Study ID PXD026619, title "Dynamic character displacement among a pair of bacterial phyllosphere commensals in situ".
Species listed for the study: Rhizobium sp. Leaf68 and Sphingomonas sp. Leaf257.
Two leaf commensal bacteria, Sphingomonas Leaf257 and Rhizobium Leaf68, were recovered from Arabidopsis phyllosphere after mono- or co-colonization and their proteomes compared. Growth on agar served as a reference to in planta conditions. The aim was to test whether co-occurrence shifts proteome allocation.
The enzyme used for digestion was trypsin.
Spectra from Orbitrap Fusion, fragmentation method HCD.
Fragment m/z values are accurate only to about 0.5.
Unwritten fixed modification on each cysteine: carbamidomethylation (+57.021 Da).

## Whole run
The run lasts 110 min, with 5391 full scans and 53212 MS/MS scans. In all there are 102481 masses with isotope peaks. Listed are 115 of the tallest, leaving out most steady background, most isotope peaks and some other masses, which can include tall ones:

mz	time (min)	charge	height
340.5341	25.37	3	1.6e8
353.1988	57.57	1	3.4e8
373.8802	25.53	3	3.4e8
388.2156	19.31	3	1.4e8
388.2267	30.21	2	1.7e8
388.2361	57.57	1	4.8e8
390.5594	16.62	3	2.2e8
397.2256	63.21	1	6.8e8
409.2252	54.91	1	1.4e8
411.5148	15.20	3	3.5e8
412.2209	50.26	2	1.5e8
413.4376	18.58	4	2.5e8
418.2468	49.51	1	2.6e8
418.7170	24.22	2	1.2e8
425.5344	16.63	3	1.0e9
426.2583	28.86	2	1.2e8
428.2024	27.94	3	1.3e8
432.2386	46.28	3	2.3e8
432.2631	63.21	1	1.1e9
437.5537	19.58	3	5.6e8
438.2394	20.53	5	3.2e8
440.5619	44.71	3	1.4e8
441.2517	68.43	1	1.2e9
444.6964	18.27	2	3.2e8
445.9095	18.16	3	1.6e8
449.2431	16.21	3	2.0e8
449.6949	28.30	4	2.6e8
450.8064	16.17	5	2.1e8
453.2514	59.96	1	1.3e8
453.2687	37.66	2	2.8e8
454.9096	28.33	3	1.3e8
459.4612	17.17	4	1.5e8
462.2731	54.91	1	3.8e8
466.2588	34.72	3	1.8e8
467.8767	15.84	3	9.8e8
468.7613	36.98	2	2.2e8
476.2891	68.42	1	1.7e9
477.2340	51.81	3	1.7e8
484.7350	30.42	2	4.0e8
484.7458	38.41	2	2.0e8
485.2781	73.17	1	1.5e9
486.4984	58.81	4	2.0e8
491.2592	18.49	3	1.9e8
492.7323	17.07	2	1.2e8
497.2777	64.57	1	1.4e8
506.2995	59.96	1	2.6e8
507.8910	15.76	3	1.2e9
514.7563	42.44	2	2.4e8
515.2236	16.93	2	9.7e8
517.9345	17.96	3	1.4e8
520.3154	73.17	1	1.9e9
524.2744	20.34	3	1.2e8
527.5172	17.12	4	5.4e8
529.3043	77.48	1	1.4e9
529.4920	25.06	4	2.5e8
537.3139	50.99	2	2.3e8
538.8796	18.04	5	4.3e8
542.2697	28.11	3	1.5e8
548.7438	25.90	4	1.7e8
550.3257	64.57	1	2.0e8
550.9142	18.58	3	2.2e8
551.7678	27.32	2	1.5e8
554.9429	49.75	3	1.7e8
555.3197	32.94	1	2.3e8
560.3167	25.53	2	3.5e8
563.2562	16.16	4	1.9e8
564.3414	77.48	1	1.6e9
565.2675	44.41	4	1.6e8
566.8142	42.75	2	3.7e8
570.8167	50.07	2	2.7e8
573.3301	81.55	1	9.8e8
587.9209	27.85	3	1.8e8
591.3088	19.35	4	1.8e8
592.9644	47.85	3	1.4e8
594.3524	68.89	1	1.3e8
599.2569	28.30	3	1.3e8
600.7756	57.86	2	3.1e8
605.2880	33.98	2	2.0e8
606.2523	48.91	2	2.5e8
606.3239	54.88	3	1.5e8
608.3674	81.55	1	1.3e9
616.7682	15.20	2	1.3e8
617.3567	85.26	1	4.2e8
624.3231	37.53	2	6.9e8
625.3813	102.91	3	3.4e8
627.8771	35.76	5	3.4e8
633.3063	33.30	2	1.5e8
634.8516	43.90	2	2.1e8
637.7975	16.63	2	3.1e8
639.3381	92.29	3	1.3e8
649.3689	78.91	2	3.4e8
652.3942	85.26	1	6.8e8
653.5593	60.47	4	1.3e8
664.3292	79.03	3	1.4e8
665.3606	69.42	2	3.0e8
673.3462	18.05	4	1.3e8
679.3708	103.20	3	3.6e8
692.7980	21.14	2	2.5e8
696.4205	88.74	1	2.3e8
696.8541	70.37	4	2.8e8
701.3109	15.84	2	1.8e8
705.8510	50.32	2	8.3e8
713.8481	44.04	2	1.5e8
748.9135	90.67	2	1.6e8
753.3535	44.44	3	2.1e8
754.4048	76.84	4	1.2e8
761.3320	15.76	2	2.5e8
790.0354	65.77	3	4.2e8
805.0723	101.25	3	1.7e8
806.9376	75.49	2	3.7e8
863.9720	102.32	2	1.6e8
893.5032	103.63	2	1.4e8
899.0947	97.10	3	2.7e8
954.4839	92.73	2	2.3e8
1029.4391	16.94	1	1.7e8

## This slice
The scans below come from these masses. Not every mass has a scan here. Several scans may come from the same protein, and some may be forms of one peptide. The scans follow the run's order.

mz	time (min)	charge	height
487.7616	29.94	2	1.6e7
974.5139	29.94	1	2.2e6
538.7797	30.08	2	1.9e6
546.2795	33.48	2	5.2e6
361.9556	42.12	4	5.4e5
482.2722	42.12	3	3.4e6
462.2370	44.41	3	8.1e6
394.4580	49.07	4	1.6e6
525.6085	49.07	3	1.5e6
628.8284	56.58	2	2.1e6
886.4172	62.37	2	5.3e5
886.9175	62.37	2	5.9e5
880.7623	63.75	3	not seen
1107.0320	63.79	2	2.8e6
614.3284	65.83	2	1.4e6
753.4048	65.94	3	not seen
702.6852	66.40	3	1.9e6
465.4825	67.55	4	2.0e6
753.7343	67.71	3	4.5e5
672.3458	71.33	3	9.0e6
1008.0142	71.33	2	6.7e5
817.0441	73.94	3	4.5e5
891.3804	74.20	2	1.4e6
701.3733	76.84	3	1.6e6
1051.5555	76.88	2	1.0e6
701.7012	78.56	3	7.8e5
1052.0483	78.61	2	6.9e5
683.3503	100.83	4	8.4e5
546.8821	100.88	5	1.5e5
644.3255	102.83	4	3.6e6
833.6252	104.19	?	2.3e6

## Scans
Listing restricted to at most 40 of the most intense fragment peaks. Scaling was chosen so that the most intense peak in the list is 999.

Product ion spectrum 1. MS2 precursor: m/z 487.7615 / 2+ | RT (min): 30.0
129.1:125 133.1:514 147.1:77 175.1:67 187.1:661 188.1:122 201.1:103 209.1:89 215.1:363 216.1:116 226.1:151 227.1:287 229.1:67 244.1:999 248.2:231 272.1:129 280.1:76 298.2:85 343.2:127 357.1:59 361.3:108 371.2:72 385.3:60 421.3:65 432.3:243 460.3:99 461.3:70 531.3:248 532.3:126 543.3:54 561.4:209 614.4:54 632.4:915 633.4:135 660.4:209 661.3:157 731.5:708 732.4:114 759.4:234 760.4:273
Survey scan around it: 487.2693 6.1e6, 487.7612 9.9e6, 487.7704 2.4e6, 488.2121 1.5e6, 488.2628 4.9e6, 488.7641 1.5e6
First choice: SRVAEAWR
Confidence in the match: strong
Annotated peaks: 244.1 -> b2 | 632.4 -> y5 | 731.5 -> y6 | 227.1 -> b2-NH3 | 432.3 -> y3 | 561.4 -> y4 | 226.1 -> b2-H2O | 633.4 -> y5 iso1 | 343.2 -> b3 or y2-H2O | 732.4 -> y6 iso1 | 361.3 -> y2 | 175.1 -> y1 | 614.4 -> b6

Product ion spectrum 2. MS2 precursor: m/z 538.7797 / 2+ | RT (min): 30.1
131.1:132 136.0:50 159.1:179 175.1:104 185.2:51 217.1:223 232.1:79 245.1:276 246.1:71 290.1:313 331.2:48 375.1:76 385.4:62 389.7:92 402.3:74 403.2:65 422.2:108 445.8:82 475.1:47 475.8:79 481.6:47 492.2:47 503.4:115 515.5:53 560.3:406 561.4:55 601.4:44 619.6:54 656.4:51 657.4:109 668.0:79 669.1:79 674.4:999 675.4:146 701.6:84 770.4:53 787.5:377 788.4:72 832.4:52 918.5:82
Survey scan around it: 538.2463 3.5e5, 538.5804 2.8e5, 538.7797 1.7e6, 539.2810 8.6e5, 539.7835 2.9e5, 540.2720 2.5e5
First choice: SAMINGTAVGR
Confidence in the match: very strong
Annotated peaks: 674.4 -> y7 | 560.3 -> y6 | 787.5 -> y8 | 290.1 -> b3 | 159.1 -> b2 | 675.4 -> b7 | 131.1 -> a2 | 503.4 -> y5 | 657.4 -> b7-H2O or y7-NH3 | 175.1 -> y1 | 918.5 -> y9 | 232.1 -> y2 | 402.3 -> y4 | 788.4 -> y8 iso1 | 561.4 -> y6 iso1 | 770.4 -> y8-NH3 | 656.4 -> y7-H2O | 331.2 -> y3

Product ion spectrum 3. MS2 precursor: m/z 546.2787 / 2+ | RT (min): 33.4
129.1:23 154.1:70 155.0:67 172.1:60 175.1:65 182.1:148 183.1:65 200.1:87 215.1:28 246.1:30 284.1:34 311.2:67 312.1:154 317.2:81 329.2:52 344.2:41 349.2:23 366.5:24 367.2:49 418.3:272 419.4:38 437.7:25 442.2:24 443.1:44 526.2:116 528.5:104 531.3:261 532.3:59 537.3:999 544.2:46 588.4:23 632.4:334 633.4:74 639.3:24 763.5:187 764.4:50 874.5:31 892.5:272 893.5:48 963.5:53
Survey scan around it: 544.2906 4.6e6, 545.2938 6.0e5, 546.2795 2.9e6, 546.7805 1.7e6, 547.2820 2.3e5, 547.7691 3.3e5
First choice: QAEMTLTAAR
Confidence in the match: very strong
Annotated peaks: 537.3 -> parent-H2O++ | 632.4 -> y6 | 892.5 -> y8 | 418.3 -> y4 | 531.3 -> y5 | 763.5 -> y7 | 312.1 -> b3-NH3 | 182.1 -> b2-H2O | 200.1 -> b2 | 317.2 -> y3 | 633.4 -> y6 iso1 | 311.2 -> b3-H2O | 175.1 -> y1 | 172.1 -> a2 | 532.3 -> y5 iso1 | 963.5 -> y9 | 329.2 -> b3 | 764.4 -> y7 iso1 | 893.5 -> y8 iso1 | 544.2 -> b5-NH3 | 443.1 -> b4-NH3 | 419.4 -> y4 iso1 | 874.5 -> y8-H2O | 246.1 -> y2 | 442.2 -> b4-H2O

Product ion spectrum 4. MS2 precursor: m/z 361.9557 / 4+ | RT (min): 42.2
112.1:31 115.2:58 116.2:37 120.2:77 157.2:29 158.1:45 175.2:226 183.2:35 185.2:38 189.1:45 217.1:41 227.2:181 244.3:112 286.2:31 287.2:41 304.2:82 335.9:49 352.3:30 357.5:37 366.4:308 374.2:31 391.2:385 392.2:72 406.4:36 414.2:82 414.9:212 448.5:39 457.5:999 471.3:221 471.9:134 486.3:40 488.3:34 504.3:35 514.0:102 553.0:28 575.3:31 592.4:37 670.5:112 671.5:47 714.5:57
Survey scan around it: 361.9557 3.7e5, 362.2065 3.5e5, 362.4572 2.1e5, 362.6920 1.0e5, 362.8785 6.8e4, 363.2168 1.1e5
First choice: SRPSFRPLLSER
Confidence in the match: very strong
Annotated peaks: 391.2 -> y3 | 366.4 -> b6++ | 175.2 -> y1 | 471.3 -> b8++ | 414.9 -> b7++ | 227.2 -> b2-NH3 | 670.5 -> y11-H2O++ | 244.3 -> b2 | 304.2 -> y2 | 120.2 -> imm. F | 392.2 -> y3 iso1 | 714.5 -> y6 | 158.1 -> y1-NH3 | 287.2 -> y2-NH3 | 486.3 -> y4-H2O | 504.3 -> y4 | 575.3 -> b5 | 374.2 -> y3-NH3 | 286.2 -> y2-H2O | 157.2 -> y1-H2O | 553.0 -> y9++

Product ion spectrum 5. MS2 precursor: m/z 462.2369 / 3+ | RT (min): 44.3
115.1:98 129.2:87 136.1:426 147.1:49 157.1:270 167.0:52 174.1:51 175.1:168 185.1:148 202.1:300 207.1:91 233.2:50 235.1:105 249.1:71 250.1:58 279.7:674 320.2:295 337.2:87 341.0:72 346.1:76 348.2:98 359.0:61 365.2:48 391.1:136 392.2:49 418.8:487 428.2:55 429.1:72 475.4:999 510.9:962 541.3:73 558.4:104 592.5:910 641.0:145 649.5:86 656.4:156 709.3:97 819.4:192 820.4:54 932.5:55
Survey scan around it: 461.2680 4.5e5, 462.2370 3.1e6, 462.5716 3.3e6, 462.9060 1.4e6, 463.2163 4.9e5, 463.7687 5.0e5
First choice: SNYAIYDLNRR
Confidence in the match: very strong
Annotated peaks: 475.4 -> y7++ | 510.9 -> y8++ | 592.5 -> y9++ | 279.7 -> y6+++ or y4++ | 418.8 -> y6++ | 136.1 -> imm. Y | 202.1 -> b2 | 157.1 -> y1-H2O | 819.4 -> y6-NH3 | 175.1 -> y1 | 656.4 -> y5-NH3 | 185.1 -> b2-NH3 | 558.4 -> y4 | 348.2 -> b3-NH3 or b6-H2O++ | 337.2 -> y5++ or a3 | 649.5 -> y10++ | 541.3 -> y4-NH3 | 341.0 -> y8+++ | 428.2 -> y3-NH3 | 932.5 -> y7-NH3 | 820.4 -> y6-NH3 iso1 | 174.1 -> a2 | 365.2 -> b3

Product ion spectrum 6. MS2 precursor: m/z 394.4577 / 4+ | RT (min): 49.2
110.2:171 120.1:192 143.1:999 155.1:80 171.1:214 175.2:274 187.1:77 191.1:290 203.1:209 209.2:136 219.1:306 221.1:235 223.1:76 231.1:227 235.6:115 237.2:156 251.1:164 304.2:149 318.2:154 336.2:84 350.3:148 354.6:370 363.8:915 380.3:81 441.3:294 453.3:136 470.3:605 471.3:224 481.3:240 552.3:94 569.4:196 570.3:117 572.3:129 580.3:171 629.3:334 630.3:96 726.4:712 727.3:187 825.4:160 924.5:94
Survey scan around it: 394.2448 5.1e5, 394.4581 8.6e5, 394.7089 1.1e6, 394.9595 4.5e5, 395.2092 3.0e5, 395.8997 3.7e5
First choice: GLTELHVVPGMHER
Confidence in the match: very strong
Annotated peaks: 143.1 -> a2 | 363.8 -> y6++ | 726.4 -> y6 | 354.6 -> y9+++ | 629.3 -> y5 | 441.3 -> y3 | 175.2 -> y1 | 221.1 -> y3++ | 171.1 -> b2 | 727.3 -> y6 iso1 | 110.2 -> imm. H | 825.4 -> y7 | 304.2 -> y2 | 572.3 -> y4 | 630.3 -> y5 iso1 | 924.5 -> y8

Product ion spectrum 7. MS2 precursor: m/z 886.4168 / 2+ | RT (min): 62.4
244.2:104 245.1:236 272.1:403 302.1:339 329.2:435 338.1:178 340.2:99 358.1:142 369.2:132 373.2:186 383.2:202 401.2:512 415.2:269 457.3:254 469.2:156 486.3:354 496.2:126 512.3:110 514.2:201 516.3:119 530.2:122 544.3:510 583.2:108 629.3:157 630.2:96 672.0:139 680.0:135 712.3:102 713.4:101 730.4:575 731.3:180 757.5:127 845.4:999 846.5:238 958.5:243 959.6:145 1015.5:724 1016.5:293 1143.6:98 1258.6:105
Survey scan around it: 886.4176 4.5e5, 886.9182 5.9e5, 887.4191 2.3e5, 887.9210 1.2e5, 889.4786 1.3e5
First choice: VGDEIDQGIDWSQGPR
Confidence in the match: very strong
Annotated peaks: 845.4 -> y7 | 1015.5 -> y9 | 730.4 -> y6 | 401.2 -> b4 | 544.3 -> y5 | 329.2 -> y3 | 272.1 -> b3 or y2 | 486.3 -> a5 | 1016.5 -> y9 iso1 | 457.3 -> y4 | 958.5 -> y8 | 846.5 -> y7 iso1 | 383.2 -> b4-H2O | 514.2 -> b5 | 373.2 -> a4 | 731.3 -> y6 iso1 | 629.3 -> b6 | 959.6 -> y8 iso1 | 757.5 -> b7 | 496.2 -> b5-H2O | 1258.6 -> y11 | 244.2 -> a3 | 712.3 -> y6-H2O | 1143.6 -> y10

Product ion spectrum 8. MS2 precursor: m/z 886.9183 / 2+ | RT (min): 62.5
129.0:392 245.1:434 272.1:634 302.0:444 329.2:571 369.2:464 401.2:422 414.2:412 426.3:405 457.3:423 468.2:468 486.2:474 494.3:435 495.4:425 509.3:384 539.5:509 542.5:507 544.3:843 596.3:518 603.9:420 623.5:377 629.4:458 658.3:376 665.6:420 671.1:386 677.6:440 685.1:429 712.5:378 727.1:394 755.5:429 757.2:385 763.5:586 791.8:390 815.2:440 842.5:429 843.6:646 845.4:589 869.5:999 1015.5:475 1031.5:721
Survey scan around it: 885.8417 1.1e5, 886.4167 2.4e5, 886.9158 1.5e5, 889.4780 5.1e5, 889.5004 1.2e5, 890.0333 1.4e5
First choice: VGDEIDQGIDWSQGPR at M+1
Confidence in the match: very strong
Annotated peaks: 544.3 -> y5 | 272.1 -> b3 or y2 | 845.4 -> y7 | 329.2 -> y3 | 1015.5 -> y9 | 457.3 -> y4 | 401.2 -> b4 | 129.0 -> a2

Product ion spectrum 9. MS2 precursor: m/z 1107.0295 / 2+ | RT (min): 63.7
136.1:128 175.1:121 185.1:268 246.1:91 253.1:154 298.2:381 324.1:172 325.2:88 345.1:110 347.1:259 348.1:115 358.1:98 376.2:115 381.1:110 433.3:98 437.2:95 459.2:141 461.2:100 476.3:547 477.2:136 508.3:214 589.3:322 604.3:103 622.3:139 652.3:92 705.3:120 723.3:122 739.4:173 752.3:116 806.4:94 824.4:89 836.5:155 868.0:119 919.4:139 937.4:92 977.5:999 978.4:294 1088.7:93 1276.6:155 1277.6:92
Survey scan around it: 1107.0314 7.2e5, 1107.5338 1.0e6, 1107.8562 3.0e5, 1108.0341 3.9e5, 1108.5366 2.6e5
First choice: LAIYCGSATPSDPQYIETAR
Confidence in the match: very strong
Annotated peaks: 977.5 -> y8 | 476.3 -> y4 | 298.2 -> b3 | 589.3 -> y5 | 978.4 -> y8 iso1 | 185.1 -> b2 | 347.1 -> y3 | 836.5 -> b8 | 1276.6 -> y11 | 459.2 -> y4-NH3 | 919.4 -> b9-H2O | 477.2 -> y4 iso1 | 136.1 -> imm. Y | 175.1 -> y1 | 868.0 -> y16-H2O++ | 752.3 -> y6 | 604.3 -> b5-NH3 | 461.2 -> b4 | 433.3 -> a4 | 1277.6 -> y11 iso1 | 937.4 -> b9 | 246.1 -> y2

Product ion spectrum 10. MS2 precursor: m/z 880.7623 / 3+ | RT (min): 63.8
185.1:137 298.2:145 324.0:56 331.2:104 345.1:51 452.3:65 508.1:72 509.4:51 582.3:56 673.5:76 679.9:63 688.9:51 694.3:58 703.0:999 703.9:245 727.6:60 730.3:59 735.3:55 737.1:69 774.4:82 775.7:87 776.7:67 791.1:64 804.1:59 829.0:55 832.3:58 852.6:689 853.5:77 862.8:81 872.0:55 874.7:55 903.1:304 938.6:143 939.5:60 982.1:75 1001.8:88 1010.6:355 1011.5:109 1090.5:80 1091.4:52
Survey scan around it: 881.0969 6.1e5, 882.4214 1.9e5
Against scan 9, the neutral mass is about 427.22 Da heavier. Shared peaks include that scan's b2 and b3. Shifted by that mass: that scan's y2 to 673.5 (y6 here), y3 to 774.4 (y7 here).
First choice: LAIYCGSATPSDPQYIETARDVGR
Confidence in the match: very strong
Annotated peaks: 703.0 -> y12++ | 852.6 -> y15++ | 1010.6 -> y19++ | 903.1 -> y16++ | 298.2 -> b3 | 938.6 -> y17++ | 185.1 -> b2 | 331.2 -> y3 | 1001.8 -> y19-H2O++ or y19-NH3++ | 775.7 -> y21-H2O+++ | 774.4 -> y7 | 1090.5 -> y20++ | 673.5 -> y6 | 982.1 -> y18++ | 452.3 -> y8++

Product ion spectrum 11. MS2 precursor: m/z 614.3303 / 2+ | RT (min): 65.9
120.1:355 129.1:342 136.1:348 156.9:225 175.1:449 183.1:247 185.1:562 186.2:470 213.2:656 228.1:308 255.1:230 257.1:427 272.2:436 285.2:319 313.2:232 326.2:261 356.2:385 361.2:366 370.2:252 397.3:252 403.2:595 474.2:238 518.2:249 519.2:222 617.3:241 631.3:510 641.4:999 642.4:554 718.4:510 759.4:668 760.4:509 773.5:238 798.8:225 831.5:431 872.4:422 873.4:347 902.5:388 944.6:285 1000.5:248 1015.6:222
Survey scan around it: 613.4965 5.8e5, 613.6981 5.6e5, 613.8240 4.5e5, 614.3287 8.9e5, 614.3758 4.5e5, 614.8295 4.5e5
First choice: GAVGAIQIDMPR
Confidence in the match: very strong
Annotated peaks: 759.4 -> y6 | 403.2 -> y3 | 631.3 -> y5 | 175.1 -> y1 | 272.2 -> y2 | 872.4 -> y7 | 356.2 -> b5 | 129.1 -> b2 | 285.2 -> b4 | 228.1 -> b3 | 518.2 -> y4 | 1000.5 -> y9 | 255.1 -> y2-NH3

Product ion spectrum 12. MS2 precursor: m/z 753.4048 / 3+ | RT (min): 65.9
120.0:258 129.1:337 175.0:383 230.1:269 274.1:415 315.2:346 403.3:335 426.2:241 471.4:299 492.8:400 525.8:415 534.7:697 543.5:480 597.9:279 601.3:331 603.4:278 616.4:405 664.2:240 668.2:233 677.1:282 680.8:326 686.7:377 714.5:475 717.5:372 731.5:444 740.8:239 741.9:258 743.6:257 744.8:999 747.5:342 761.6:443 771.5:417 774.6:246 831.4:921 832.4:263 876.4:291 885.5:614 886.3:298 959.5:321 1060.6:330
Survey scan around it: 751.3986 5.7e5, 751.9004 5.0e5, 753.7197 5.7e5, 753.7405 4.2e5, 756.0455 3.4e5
First choice: RVITMLGNVTLTQGGNTVNGGR
Confidence in the match: very strong
Annotated peaks: 744.8 -> y15++ | 831.4 -> y9 | 885.5 -> b8 | 543.5 -> b10++ | 714.5 -> b6 or b13++ | 771.5 -> b7 or b15++ | 492.8 -> b9++ | 175.0 -> y1 | 717.5 -> y7 | 747.5 -> parent-H2O+++ | 129.1 -> a1 | 403.3 -> y4 | 601.3 -> b5 | 1060.6 -> y11 | 959.5 -> y10 | 886.3 -> b8 iso1 | 603.4 -> y6 | 832.4 -> y9 iso1 | 774.6 -> y8

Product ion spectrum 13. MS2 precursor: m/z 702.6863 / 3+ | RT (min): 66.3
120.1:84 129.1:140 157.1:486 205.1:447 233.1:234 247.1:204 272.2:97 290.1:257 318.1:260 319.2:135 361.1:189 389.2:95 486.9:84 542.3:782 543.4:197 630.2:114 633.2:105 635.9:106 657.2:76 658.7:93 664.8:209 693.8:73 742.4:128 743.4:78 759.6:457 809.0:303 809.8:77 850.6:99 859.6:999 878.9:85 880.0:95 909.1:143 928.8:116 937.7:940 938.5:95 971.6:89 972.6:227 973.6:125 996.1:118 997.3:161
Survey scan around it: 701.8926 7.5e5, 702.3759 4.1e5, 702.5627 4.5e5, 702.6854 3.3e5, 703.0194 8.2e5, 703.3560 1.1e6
First choice: none found

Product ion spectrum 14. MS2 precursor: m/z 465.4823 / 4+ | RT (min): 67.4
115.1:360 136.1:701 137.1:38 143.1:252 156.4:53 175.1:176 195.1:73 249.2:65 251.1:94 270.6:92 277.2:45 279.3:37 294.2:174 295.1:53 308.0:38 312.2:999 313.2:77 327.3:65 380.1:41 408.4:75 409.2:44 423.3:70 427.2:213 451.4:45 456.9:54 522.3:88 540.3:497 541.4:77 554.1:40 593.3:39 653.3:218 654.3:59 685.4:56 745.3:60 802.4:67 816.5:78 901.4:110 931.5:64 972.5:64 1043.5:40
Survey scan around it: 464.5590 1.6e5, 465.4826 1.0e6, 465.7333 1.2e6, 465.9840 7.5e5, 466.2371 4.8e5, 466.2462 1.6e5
First choice: AAVGHLDYTDYLLDHR
Confidence in the match: very strong
Annotated peaks: 312.2 -> y2 | 136.1 -> imm. Y | 540.3 -> y4 | 115.1 -> a2 | 143.1 -> b2 | 653.3 -> y5 | 427.2 -> y3 | 175.1 -> y1 | 294.2 -> y2-H2O | 270.6 -> y4++ | 522.3 -> b10++ or y4-H2O | 816.5 -> y6 | 541.4 -> y4 iso1 | 327.3 -> y5++ | 931.5 -> y7 | 654.3 -> y5 iso1 | 409.2 -> y3-H2O | 1043.5 -> b10

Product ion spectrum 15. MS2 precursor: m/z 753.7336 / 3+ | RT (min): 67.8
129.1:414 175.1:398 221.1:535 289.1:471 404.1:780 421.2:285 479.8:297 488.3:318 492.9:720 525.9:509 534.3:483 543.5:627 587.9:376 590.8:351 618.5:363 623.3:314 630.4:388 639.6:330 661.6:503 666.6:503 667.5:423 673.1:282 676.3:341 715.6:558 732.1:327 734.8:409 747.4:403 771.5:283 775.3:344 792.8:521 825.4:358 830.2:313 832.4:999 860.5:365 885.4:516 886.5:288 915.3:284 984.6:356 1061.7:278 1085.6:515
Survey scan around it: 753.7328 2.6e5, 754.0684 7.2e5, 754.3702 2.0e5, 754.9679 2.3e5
Relative to scan 12, this peptide measures about 0.99 Da heavier. Shared peaks include that scan's b8, b9++, b10++ and y1.
First choice: RVITMLGNVTLTQGGNTVN[Deamidated]GGR
Confidence in the match: very strong
Annotated peaks: 832.4 -> y9 | 404.1 -> y4 | 492.9 -> b9++ | 543.5 -> b10++ | 885.4 -> b8 | 1085.6 -> b10 | 289.1 -> y3 | 129.1 -> a1 | 175.1 -> y1 | 587.9 -> y12++ | 984.6 -> b9 | 775.3 -> y8 | 830.2 -> y17++ | 886.5 -> b8 iso1 | 771.5 -> b7 or b15++

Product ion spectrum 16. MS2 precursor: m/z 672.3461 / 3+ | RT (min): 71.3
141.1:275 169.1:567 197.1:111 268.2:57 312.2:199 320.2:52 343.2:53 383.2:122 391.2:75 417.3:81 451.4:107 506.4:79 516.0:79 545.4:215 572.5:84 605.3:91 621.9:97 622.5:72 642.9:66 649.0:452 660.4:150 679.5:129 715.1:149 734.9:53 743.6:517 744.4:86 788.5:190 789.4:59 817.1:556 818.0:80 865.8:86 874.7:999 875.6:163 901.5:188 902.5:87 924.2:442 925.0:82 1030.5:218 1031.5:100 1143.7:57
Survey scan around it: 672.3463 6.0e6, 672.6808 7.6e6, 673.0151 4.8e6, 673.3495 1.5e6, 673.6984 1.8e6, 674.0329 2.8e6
First choice: APVDFGADVIELQDKQNR
Confidence in the match: very strong
Annotated peaks: 874.7 -> y15++ | 169.1 -> b2 | 817.1 -> y14++ | 743.6 -> y13++ | 649.0 -> y17+++ | 924.2 -> y16++ | 141.1 -> a2 | 1030.5 -> y8 | 545.4 -> y4 | 788.5 -> y6 | 901.5 -> y7 | 660.4 -> y5 | 715.1 -> y12++ | 679.5 -> y11++ | 383.2 -> b4 | 451.4 -> y7++ | 1031.5 -> y8 iso1 | 621.9 -> y10++ | 605.3 -> b12-H2O++ | 902.5 -> y7 iso1 | 572.5 -> y9++ | 417.3 -> y3 | 516.0 -> y8++ | 789.4 -> y6 iso1 | 268.2 -> b3 | 1143.7 -> y9

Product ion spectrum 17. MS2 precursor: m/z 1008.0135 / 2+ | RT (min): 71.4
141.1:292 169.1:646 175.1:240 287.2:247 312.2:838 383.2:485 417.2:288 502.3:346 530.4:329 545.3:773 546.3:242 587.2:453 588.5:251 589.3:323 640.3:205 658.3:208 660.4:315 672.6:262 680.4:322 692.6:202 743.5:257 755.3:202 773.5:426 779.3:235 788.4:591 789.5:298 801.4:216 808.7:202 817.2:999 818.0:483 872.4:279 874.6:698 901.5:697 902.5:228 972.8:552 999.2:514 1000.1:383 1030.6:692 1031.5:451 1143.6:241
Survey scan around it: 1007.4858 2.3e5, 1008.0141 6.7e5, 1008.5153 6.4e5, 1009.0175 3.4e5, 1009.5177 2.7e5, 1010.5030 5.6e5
Same neutral mass as scan 16, at another charge and at about the same time. The peaks in common include that scan's y5, y6, y7, y8, y9, y13++, y14++ and y15++.
First choice: APVDFGADVIELQDKQNR
Confidence in the match: very strong
Annotated peaks: 817.2 -> y14++ | 545.3 -> y4 | 874.6 -> y15++ | 901.5 -> y7 | 1030.6 -> y8 | 169.1 -> b2 | 788.4 -> y6 | 972.8 -> y17++ | 999.2 -> parent-H2O++ | 383.2 -> b4 | 587.2 -> b6 | 1031.5 -> y8 iso1 | 773.5 -> b8 | 502.3 -> a5 | 530.4 -> b5 | 660.4 -> y5 | 789.5 -> y6 iso1 | 141.1 -> a2 | 417.2 -> y3 | 872.4 -> b9 | 743.5 -> y13++ | 546.3 -> y4 iso1 | 1143.6 -> y9 | 175.1 -> y1 | 902.5 -> y7 iso1 | 658.3 -> b7 | 640.3 -> b7-H2O | 755.3 -> b8-H2O

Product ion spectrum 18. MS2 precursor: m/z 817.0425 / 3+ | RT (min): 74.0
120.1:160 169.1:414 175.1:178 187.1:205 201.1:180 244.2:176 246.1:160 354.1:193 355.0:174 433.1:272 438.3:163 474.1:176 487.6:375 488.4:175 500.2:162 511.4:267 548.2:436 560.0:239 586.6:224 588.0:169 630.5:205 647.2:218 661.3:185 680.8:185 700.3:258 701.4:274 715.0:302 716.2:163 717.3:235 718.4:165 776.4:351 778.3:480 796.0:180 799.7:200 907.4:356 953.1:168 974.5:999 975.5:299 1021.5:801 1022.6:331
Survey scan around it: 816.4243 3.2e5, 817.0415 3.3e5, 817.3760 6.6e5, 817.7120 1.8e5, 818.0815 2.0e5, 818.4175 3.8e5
First choice: RDEFLDMNPAGQTPVMVDEER
Confidence in the match: very strong
Annotated peaks: 974.5 -> y8 | 1021.5 -> b8 | 778.3 -> y6 | 548.2 -> y4 or b4 | 907.4 -> b7 | 776.4 -> b6 | 1022.6 -> b8 iso1 | 715.0 -> y13++ | 975.5 -> y8 iso1 | 433.1 -> y3 | 511.4 -> b8++ | 560.0 -> b9++ | 647.2 -> y5 | 661.3 -> b5 | 201.1 -> b3++ | 175.1 -> y1 | 244.2 -> a2 | 120.1 -> imm. F

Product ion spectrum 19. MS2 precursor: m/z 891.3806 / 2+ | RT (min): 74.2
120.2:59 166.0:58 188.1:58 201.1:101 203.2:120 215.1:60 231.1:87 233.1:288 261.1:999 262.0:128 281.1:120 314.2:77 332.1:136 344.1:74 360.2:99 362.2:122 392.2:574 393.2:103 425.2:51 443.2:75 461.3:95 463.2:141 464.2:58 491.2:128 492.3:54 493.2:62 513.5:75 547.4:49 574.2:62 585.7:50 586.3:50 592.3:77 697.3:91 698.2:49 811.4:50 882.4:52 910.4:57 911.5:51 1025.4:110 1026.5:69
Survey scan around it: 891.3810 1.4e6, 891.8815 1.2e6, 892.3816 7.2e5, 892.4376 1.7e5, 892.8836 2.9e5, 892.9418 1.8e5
First choice: MEMVTPPSHYDNVDF
Confidence in the match: very strong
Annotated peaks: 261.1 -> b2 | 392.2 -> b3 | 233.1 -> a2 | 463.2 -> a4 | 491.2 -> b4 | 362.2 -> y3-H2O | 281.1 -> y2 | 393.2 -> b3 iso1 | 574.2 -> b5-H2O | 120.2 -> imm. F | 166.0 -> y1 | 492.3 -> b4 iso1 | 882.4 -> parent-H2O++ | 547.4 -> y9++

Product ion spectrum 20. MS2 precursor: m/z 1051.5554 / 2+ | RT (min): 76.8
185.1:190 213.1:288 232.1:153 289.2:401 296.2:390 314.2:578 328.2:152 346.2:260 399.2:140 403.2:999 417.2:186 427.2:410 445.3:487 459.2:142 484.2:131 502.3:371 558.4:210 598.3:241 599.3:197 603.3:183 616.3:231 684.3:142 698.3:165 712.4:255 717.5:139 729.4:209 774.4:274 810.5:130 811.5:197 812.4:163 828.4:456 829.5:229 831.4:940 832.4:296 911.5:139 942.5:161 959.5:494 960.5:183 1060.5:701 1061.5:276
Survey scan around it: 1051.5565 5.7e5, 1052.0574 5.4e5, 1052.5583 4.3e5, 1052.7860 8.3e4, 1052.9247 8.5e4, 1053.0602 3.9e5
Compared with scan 12, this peptide measures about 156.10 Da lighter. The peaks in common include that scan's y4, y6, y7, y8, y9, y10 and y11. Moved by the same mass: scan 12's b5 to 445.3 (b4 here), b8 to 729.4 (b7 here).
First choice: VITMLGNVTLTQGGNTVNGGR
Confidence in the match: very strong
Annotated peaks: 403.2 -> y4 | 831.4 -> y9 | 1060.5 -> y11 | 314.2 -> b3 | 959.5 -> y10 | 445.3 -> b4 | 828.4 -> b8 | 427.2 -> b4-H2O | 289.2 -> y3 | 296.2 -> b3-H2O | 502.3 -> y5 | 832.4 -> y9 iso1 | 213.1 -> b2 | 1061.5 -> y11 iso1 | 774.4 -> y8 | 712.4 -> b7-NH3 | 598.3 -> b6-NH3 | 829.5 -> b8 iso1 | 558.4 -> b5 | 729.4 -> b7 | 811.5 -> b8-NH3 | 185.1 -> a2 | 417.2 -> a4 | 960.5 -> y10 iso1 | 603.3 -> y6 | 942.5 -> y10-NH3 | 232.1 -> y2 | 717.5 -> y7 | 911.5 -> b9-H2O | 484.2 -> y5-H2O | 810.5 -> b8-H2O

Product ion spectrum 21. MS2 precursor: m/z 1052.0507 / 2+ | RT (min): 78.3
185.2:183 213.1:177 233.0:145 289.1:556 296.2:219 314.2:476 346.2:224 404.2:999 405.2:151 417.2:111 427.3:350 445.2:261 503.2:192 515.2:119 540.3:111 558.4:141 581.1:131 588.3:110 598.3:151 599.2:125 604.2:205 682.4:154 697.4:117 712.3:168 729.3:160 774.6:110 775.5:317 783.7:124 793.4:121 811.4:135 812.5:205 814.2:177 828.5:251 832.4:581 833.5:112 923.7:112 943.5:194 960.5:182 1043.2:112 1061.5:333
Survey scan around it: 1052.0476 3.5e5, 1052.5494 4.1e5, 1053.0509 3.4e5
Relative to scan 20, this peptide measures about 0.99 Da heavier. Recurring here: that scan's b2, b3, b4, b5, b7, b8 and y3.
First choice: VITMLGNVTLTQGGNTVN[Deamidated]GGR
Confidence in the match: very strong
Annotated peaks: 404.2 -> y4 | 832.4 -> y9 | 289.1 -> y3 | 314.2 -> b3 | 427.3 -> b4-H2O | 1061.5 -> y11 | 775.5 -> y8 | 445.2 -> b4 | 828.5 -> b8 | 296.2 -> b3-H2O | 604.2 -> y6 | 503.2 -> y5 | 185.2 -> a2 | 960.5 -> y10 | 213.1 -> b2 | 712.3 -> b7-NH3 | 729.3 -> b7 | 598.3 -> b6-NH3 | 405.2 -> y4 iso1 | 558.4 -> b5 | 811.4 -> b8-NH3 | 1043.2 -> parent-H2O++ | 833.5 -> y9 iso1 | 540.3 -> b5-H2O | 417.2 -> a4

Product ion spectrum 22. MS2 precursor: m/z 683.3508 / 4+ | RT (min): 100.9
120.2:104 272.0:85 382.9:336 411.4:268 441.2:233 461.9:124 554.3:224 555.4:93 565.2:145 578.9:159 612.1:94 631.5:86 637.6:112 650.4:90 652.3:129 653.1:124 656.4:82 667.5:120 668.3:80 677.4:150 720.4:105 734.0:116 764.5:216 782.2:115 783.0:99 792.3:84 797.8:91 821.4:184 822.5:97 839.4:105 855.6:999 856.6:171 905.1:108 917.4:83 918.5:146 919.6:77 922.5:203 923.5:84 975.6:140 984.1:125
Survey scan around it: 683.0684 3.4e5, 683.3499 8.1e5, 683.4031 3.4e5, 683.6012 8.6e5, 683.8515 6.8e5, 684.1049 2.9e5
First choice: RLVTWFDTHFYQDVTGPLLHER
Confidence in the match: very strong
Annotated peaks: 855.6 -> b13++ | 382.9 -> y6++ | 411.4 -> y7++ | 441.2 -> y3 | 554.3 -> y4 | 764.5 -> y6 | 922.5 -> y8 | 821.4 -> y7 | 578.9 -> b9++ | 918.5 -> b7 | 652.3 -> b10++ | 984.1 -> b16++ | 461.9 -> y8++ | 667.5 -> y5 | 734.0 -> b11++ | 905.1 -> b14++ | 120.2 -> imm. F | 822.5 -> y7 iso1 | 555.4 -> y4 iso1 | 650.4 -> y5-NH3 | 923.5 -> y8 iso1 | 656.4 -> b5 | 919.6 -> b7 iso1

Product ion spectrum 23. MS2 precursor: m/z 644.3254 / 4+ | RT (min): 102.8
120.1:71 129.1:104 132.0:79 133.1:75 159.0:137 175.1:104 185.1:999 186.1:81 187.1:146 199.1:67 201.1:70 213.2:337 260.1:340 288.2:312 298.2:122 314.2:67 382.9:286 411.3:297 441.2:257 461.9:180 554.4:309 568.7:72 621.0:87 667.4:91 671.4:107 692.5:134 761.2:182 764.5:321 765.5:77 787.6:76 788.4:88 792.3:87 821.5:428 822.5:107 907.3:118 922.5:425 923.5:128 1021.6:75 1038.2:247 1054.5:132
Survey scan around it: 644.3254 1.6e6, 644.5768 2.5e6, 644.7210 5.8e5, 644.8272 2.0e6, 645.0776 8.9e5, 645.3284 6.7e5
Compared with scan 22, the neutral mass is about 156.10 Da lighter. Recurring here: that scan's y4, y5, y6, y6++, y7, y7++, y8 and y8++.
First choice: LVTWFDTHFYQDVTGPLLHER
Confidence in the match: very strong
Annotated peaks: 185.1 -> a2 | 821.5 -> y7 | 922.5 -> y8 | 213.2 -> b2 | 764.5 -> y6 | 554.4 -> y4 | 411.3 -> y7++ | 382.9 -> y6++ | 441.2 -> y3 | 1038.2 -> y17++ | 461.9 -> y8++ | 159.0 -> imm. W | 692.5 -> y17+++ | 923.5 -> y8 iso1 | 907.3 -> y15++ | 822.5 -> y7 iso1 | 175.1 -> y1 | 667.4 -> y5 | 788.4 -> y13++ or y19+++ | 765.5 -> y6 iso1 | 1021.6 -> y9 | 568.7 -> y10++ | 120.1 -> imm. F | 314.2 -> b3

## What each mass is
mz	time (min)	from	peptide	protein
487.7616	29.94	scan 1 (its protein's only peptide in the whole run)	SRVAEAWR	DUF4403 family protein (A0A7W6JVY1) (rests on one peptide)
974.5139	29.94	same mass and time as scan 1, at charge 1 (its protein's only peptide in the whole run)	SRVAEAWR	DUF4403 family protein (A0A7W6JVY1) (rests on one peptide)
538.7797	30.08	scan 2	SAMINGTAVGR	Glutathione S-transferase (A0A147JC69)
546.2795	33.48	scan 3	QAEMTLTAAR	LptA/OstA family protein (A0ABU5LV78)
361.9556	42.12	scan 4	SRPSFRPLLSER	Glutathione S-transferase (A0A147JC69)
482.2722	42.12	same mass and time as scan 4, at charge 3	SRPSFRPLLSER	Glutathione S-transferase (A0A147JC69)
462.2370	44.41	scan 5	SNYAIYDLNRR	LptA/OstA family protein (A0ABU5LV78)
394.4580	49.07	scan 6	GLTELHVVPGMHER	Cytokinin riboside 5'-monophosphate phosphoribohydrolase (A0ABU5LMT1)
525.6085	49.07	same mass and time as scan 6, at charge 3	GLTELHVVPGMHER	Cytokinin riboside 5'-monophosphate phosphoribohydrolase (A0ABU5LMT1)
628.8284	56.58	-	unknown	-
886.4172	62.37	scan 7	VGDEIDQGIDWSQGPR	M28 family metallopeptidase (A0ABU5LS69)
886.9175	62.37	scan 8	VGDEIDQGIDWSQGPR at M+1	M28 family metallopeptidase (A0ABU5LS69)
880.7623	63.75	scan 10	LAIYCGSATPSDPQYIETARDVGR	Cytokinin riboside 5'-monophosphate phosphoribohydrolase (A0ABU5LMT1)
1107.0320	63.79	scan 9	LAIYCGSATPSDPQYIETAR	Cytokinin riboside 5'-monophosphate phosphoribohydrolase (A0ABU5LMT1)
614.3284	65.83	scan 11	GAVGAIQIDMPR	M28 family metallopeptidase (A0ABU5LS69)
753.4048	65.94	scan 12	RVITMLGNVTLTQGGNTVNGGR	LptA/OstA family protein (A0ABU5LV78)
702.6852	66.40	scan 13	unknown	-
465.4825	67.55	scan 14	AAVGHLDYTDYLLDHR	Glutathione S-transferase (A0A147JC69)
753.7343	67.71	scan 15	RVITMLGNVTLTQGGNTVN[Deamidated]GGR	LptA/OstA family protein (A0ABU5LV78)
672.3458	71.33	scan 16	APVDFGADVIELQDKQNR	LptA/OstA family protein (A0ABU5LV78)
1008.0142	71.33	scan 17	APVDFGADVIELQDKQNR	LptA/OstA family protein (A0ABU5LV78)
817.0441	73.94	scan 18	RDEFLDMNPAGQTPVMVDEER	Glutathione S-transferase (A0A147JC69)
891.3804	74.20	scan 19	MEMVTPPSHYDNVDF	Glutathione S-transferase (A0A147JC69)
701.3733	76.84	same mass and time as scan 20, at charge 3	VITMLGNVTLTQGGNTVNGGR	LptA/OstA family protein (A0ABU5LV78)
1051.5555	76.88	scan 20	VITMLGNVTLTQGGNTVNGGR	LptA/OstA family protein (A0ABU5LV78)
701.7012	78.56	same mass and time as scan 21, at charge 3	VITMLGNVTLTQGGNTVN[Deamidated]GGR	LptA/OstA family protein (A0ABU5LV78)
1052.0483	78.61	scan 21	VITMLGNVTLTQGGNTVN[Deamidated]GGR	LptA/OstA family protein (A0ABU5LV78)
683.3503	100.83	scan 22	RLVTWFDTHFYQDVTGPLLHER	Glutathione S-transferase (A0A147JC69)
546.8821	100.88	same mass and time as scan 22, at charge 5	RLVTWFDTHFYQDVTGPLLHER	Glutathione S-transferase (A0A147JC69)
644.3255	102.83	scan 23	LVTWFDTHFYQDVTGPLLHER	Glutathione S-transferase (A0A147JC69)
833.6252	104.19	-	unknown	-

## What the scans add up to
- Scans 2, 4, 14, 18, 19, 22 and 23: 7 peptides of Glutathione S-transferase (HKX05_18940, A0A147JC69, Sphingomonas sanguinis). These scans cover residues 38-58, 79-89, 94-115, 137-152 and 197-223 of its 223 residues.
- Scans 3, 5, 12, 15, 16, 17, 20 and 21: 5 peptides of LptA/OstA family protein (N4G62_16640, A0ABU5LV78, Sphingomonas sanguinis). These scans cover residues 29-46, 57-66 and 102-133 of its 180 residues.
- Scans 6, 9 and 10: 3 peptides of Cytokinin riboside 5'-monophosphate phosphoribohydrolase (N4G62_04230, A0ABU5LMT1, Sphingomonas sanguinis). These scans cover residues 4-27 and 77-90 of its 193 residues.
- Scans 7, 8 and 11: 2 peptides of M28 family metallopeptidase (N4G62_12170, A0ABU5LS69, Sphingomonas sanguinis). These scans cover residues 219-230 and 515-530 of its 568 residues.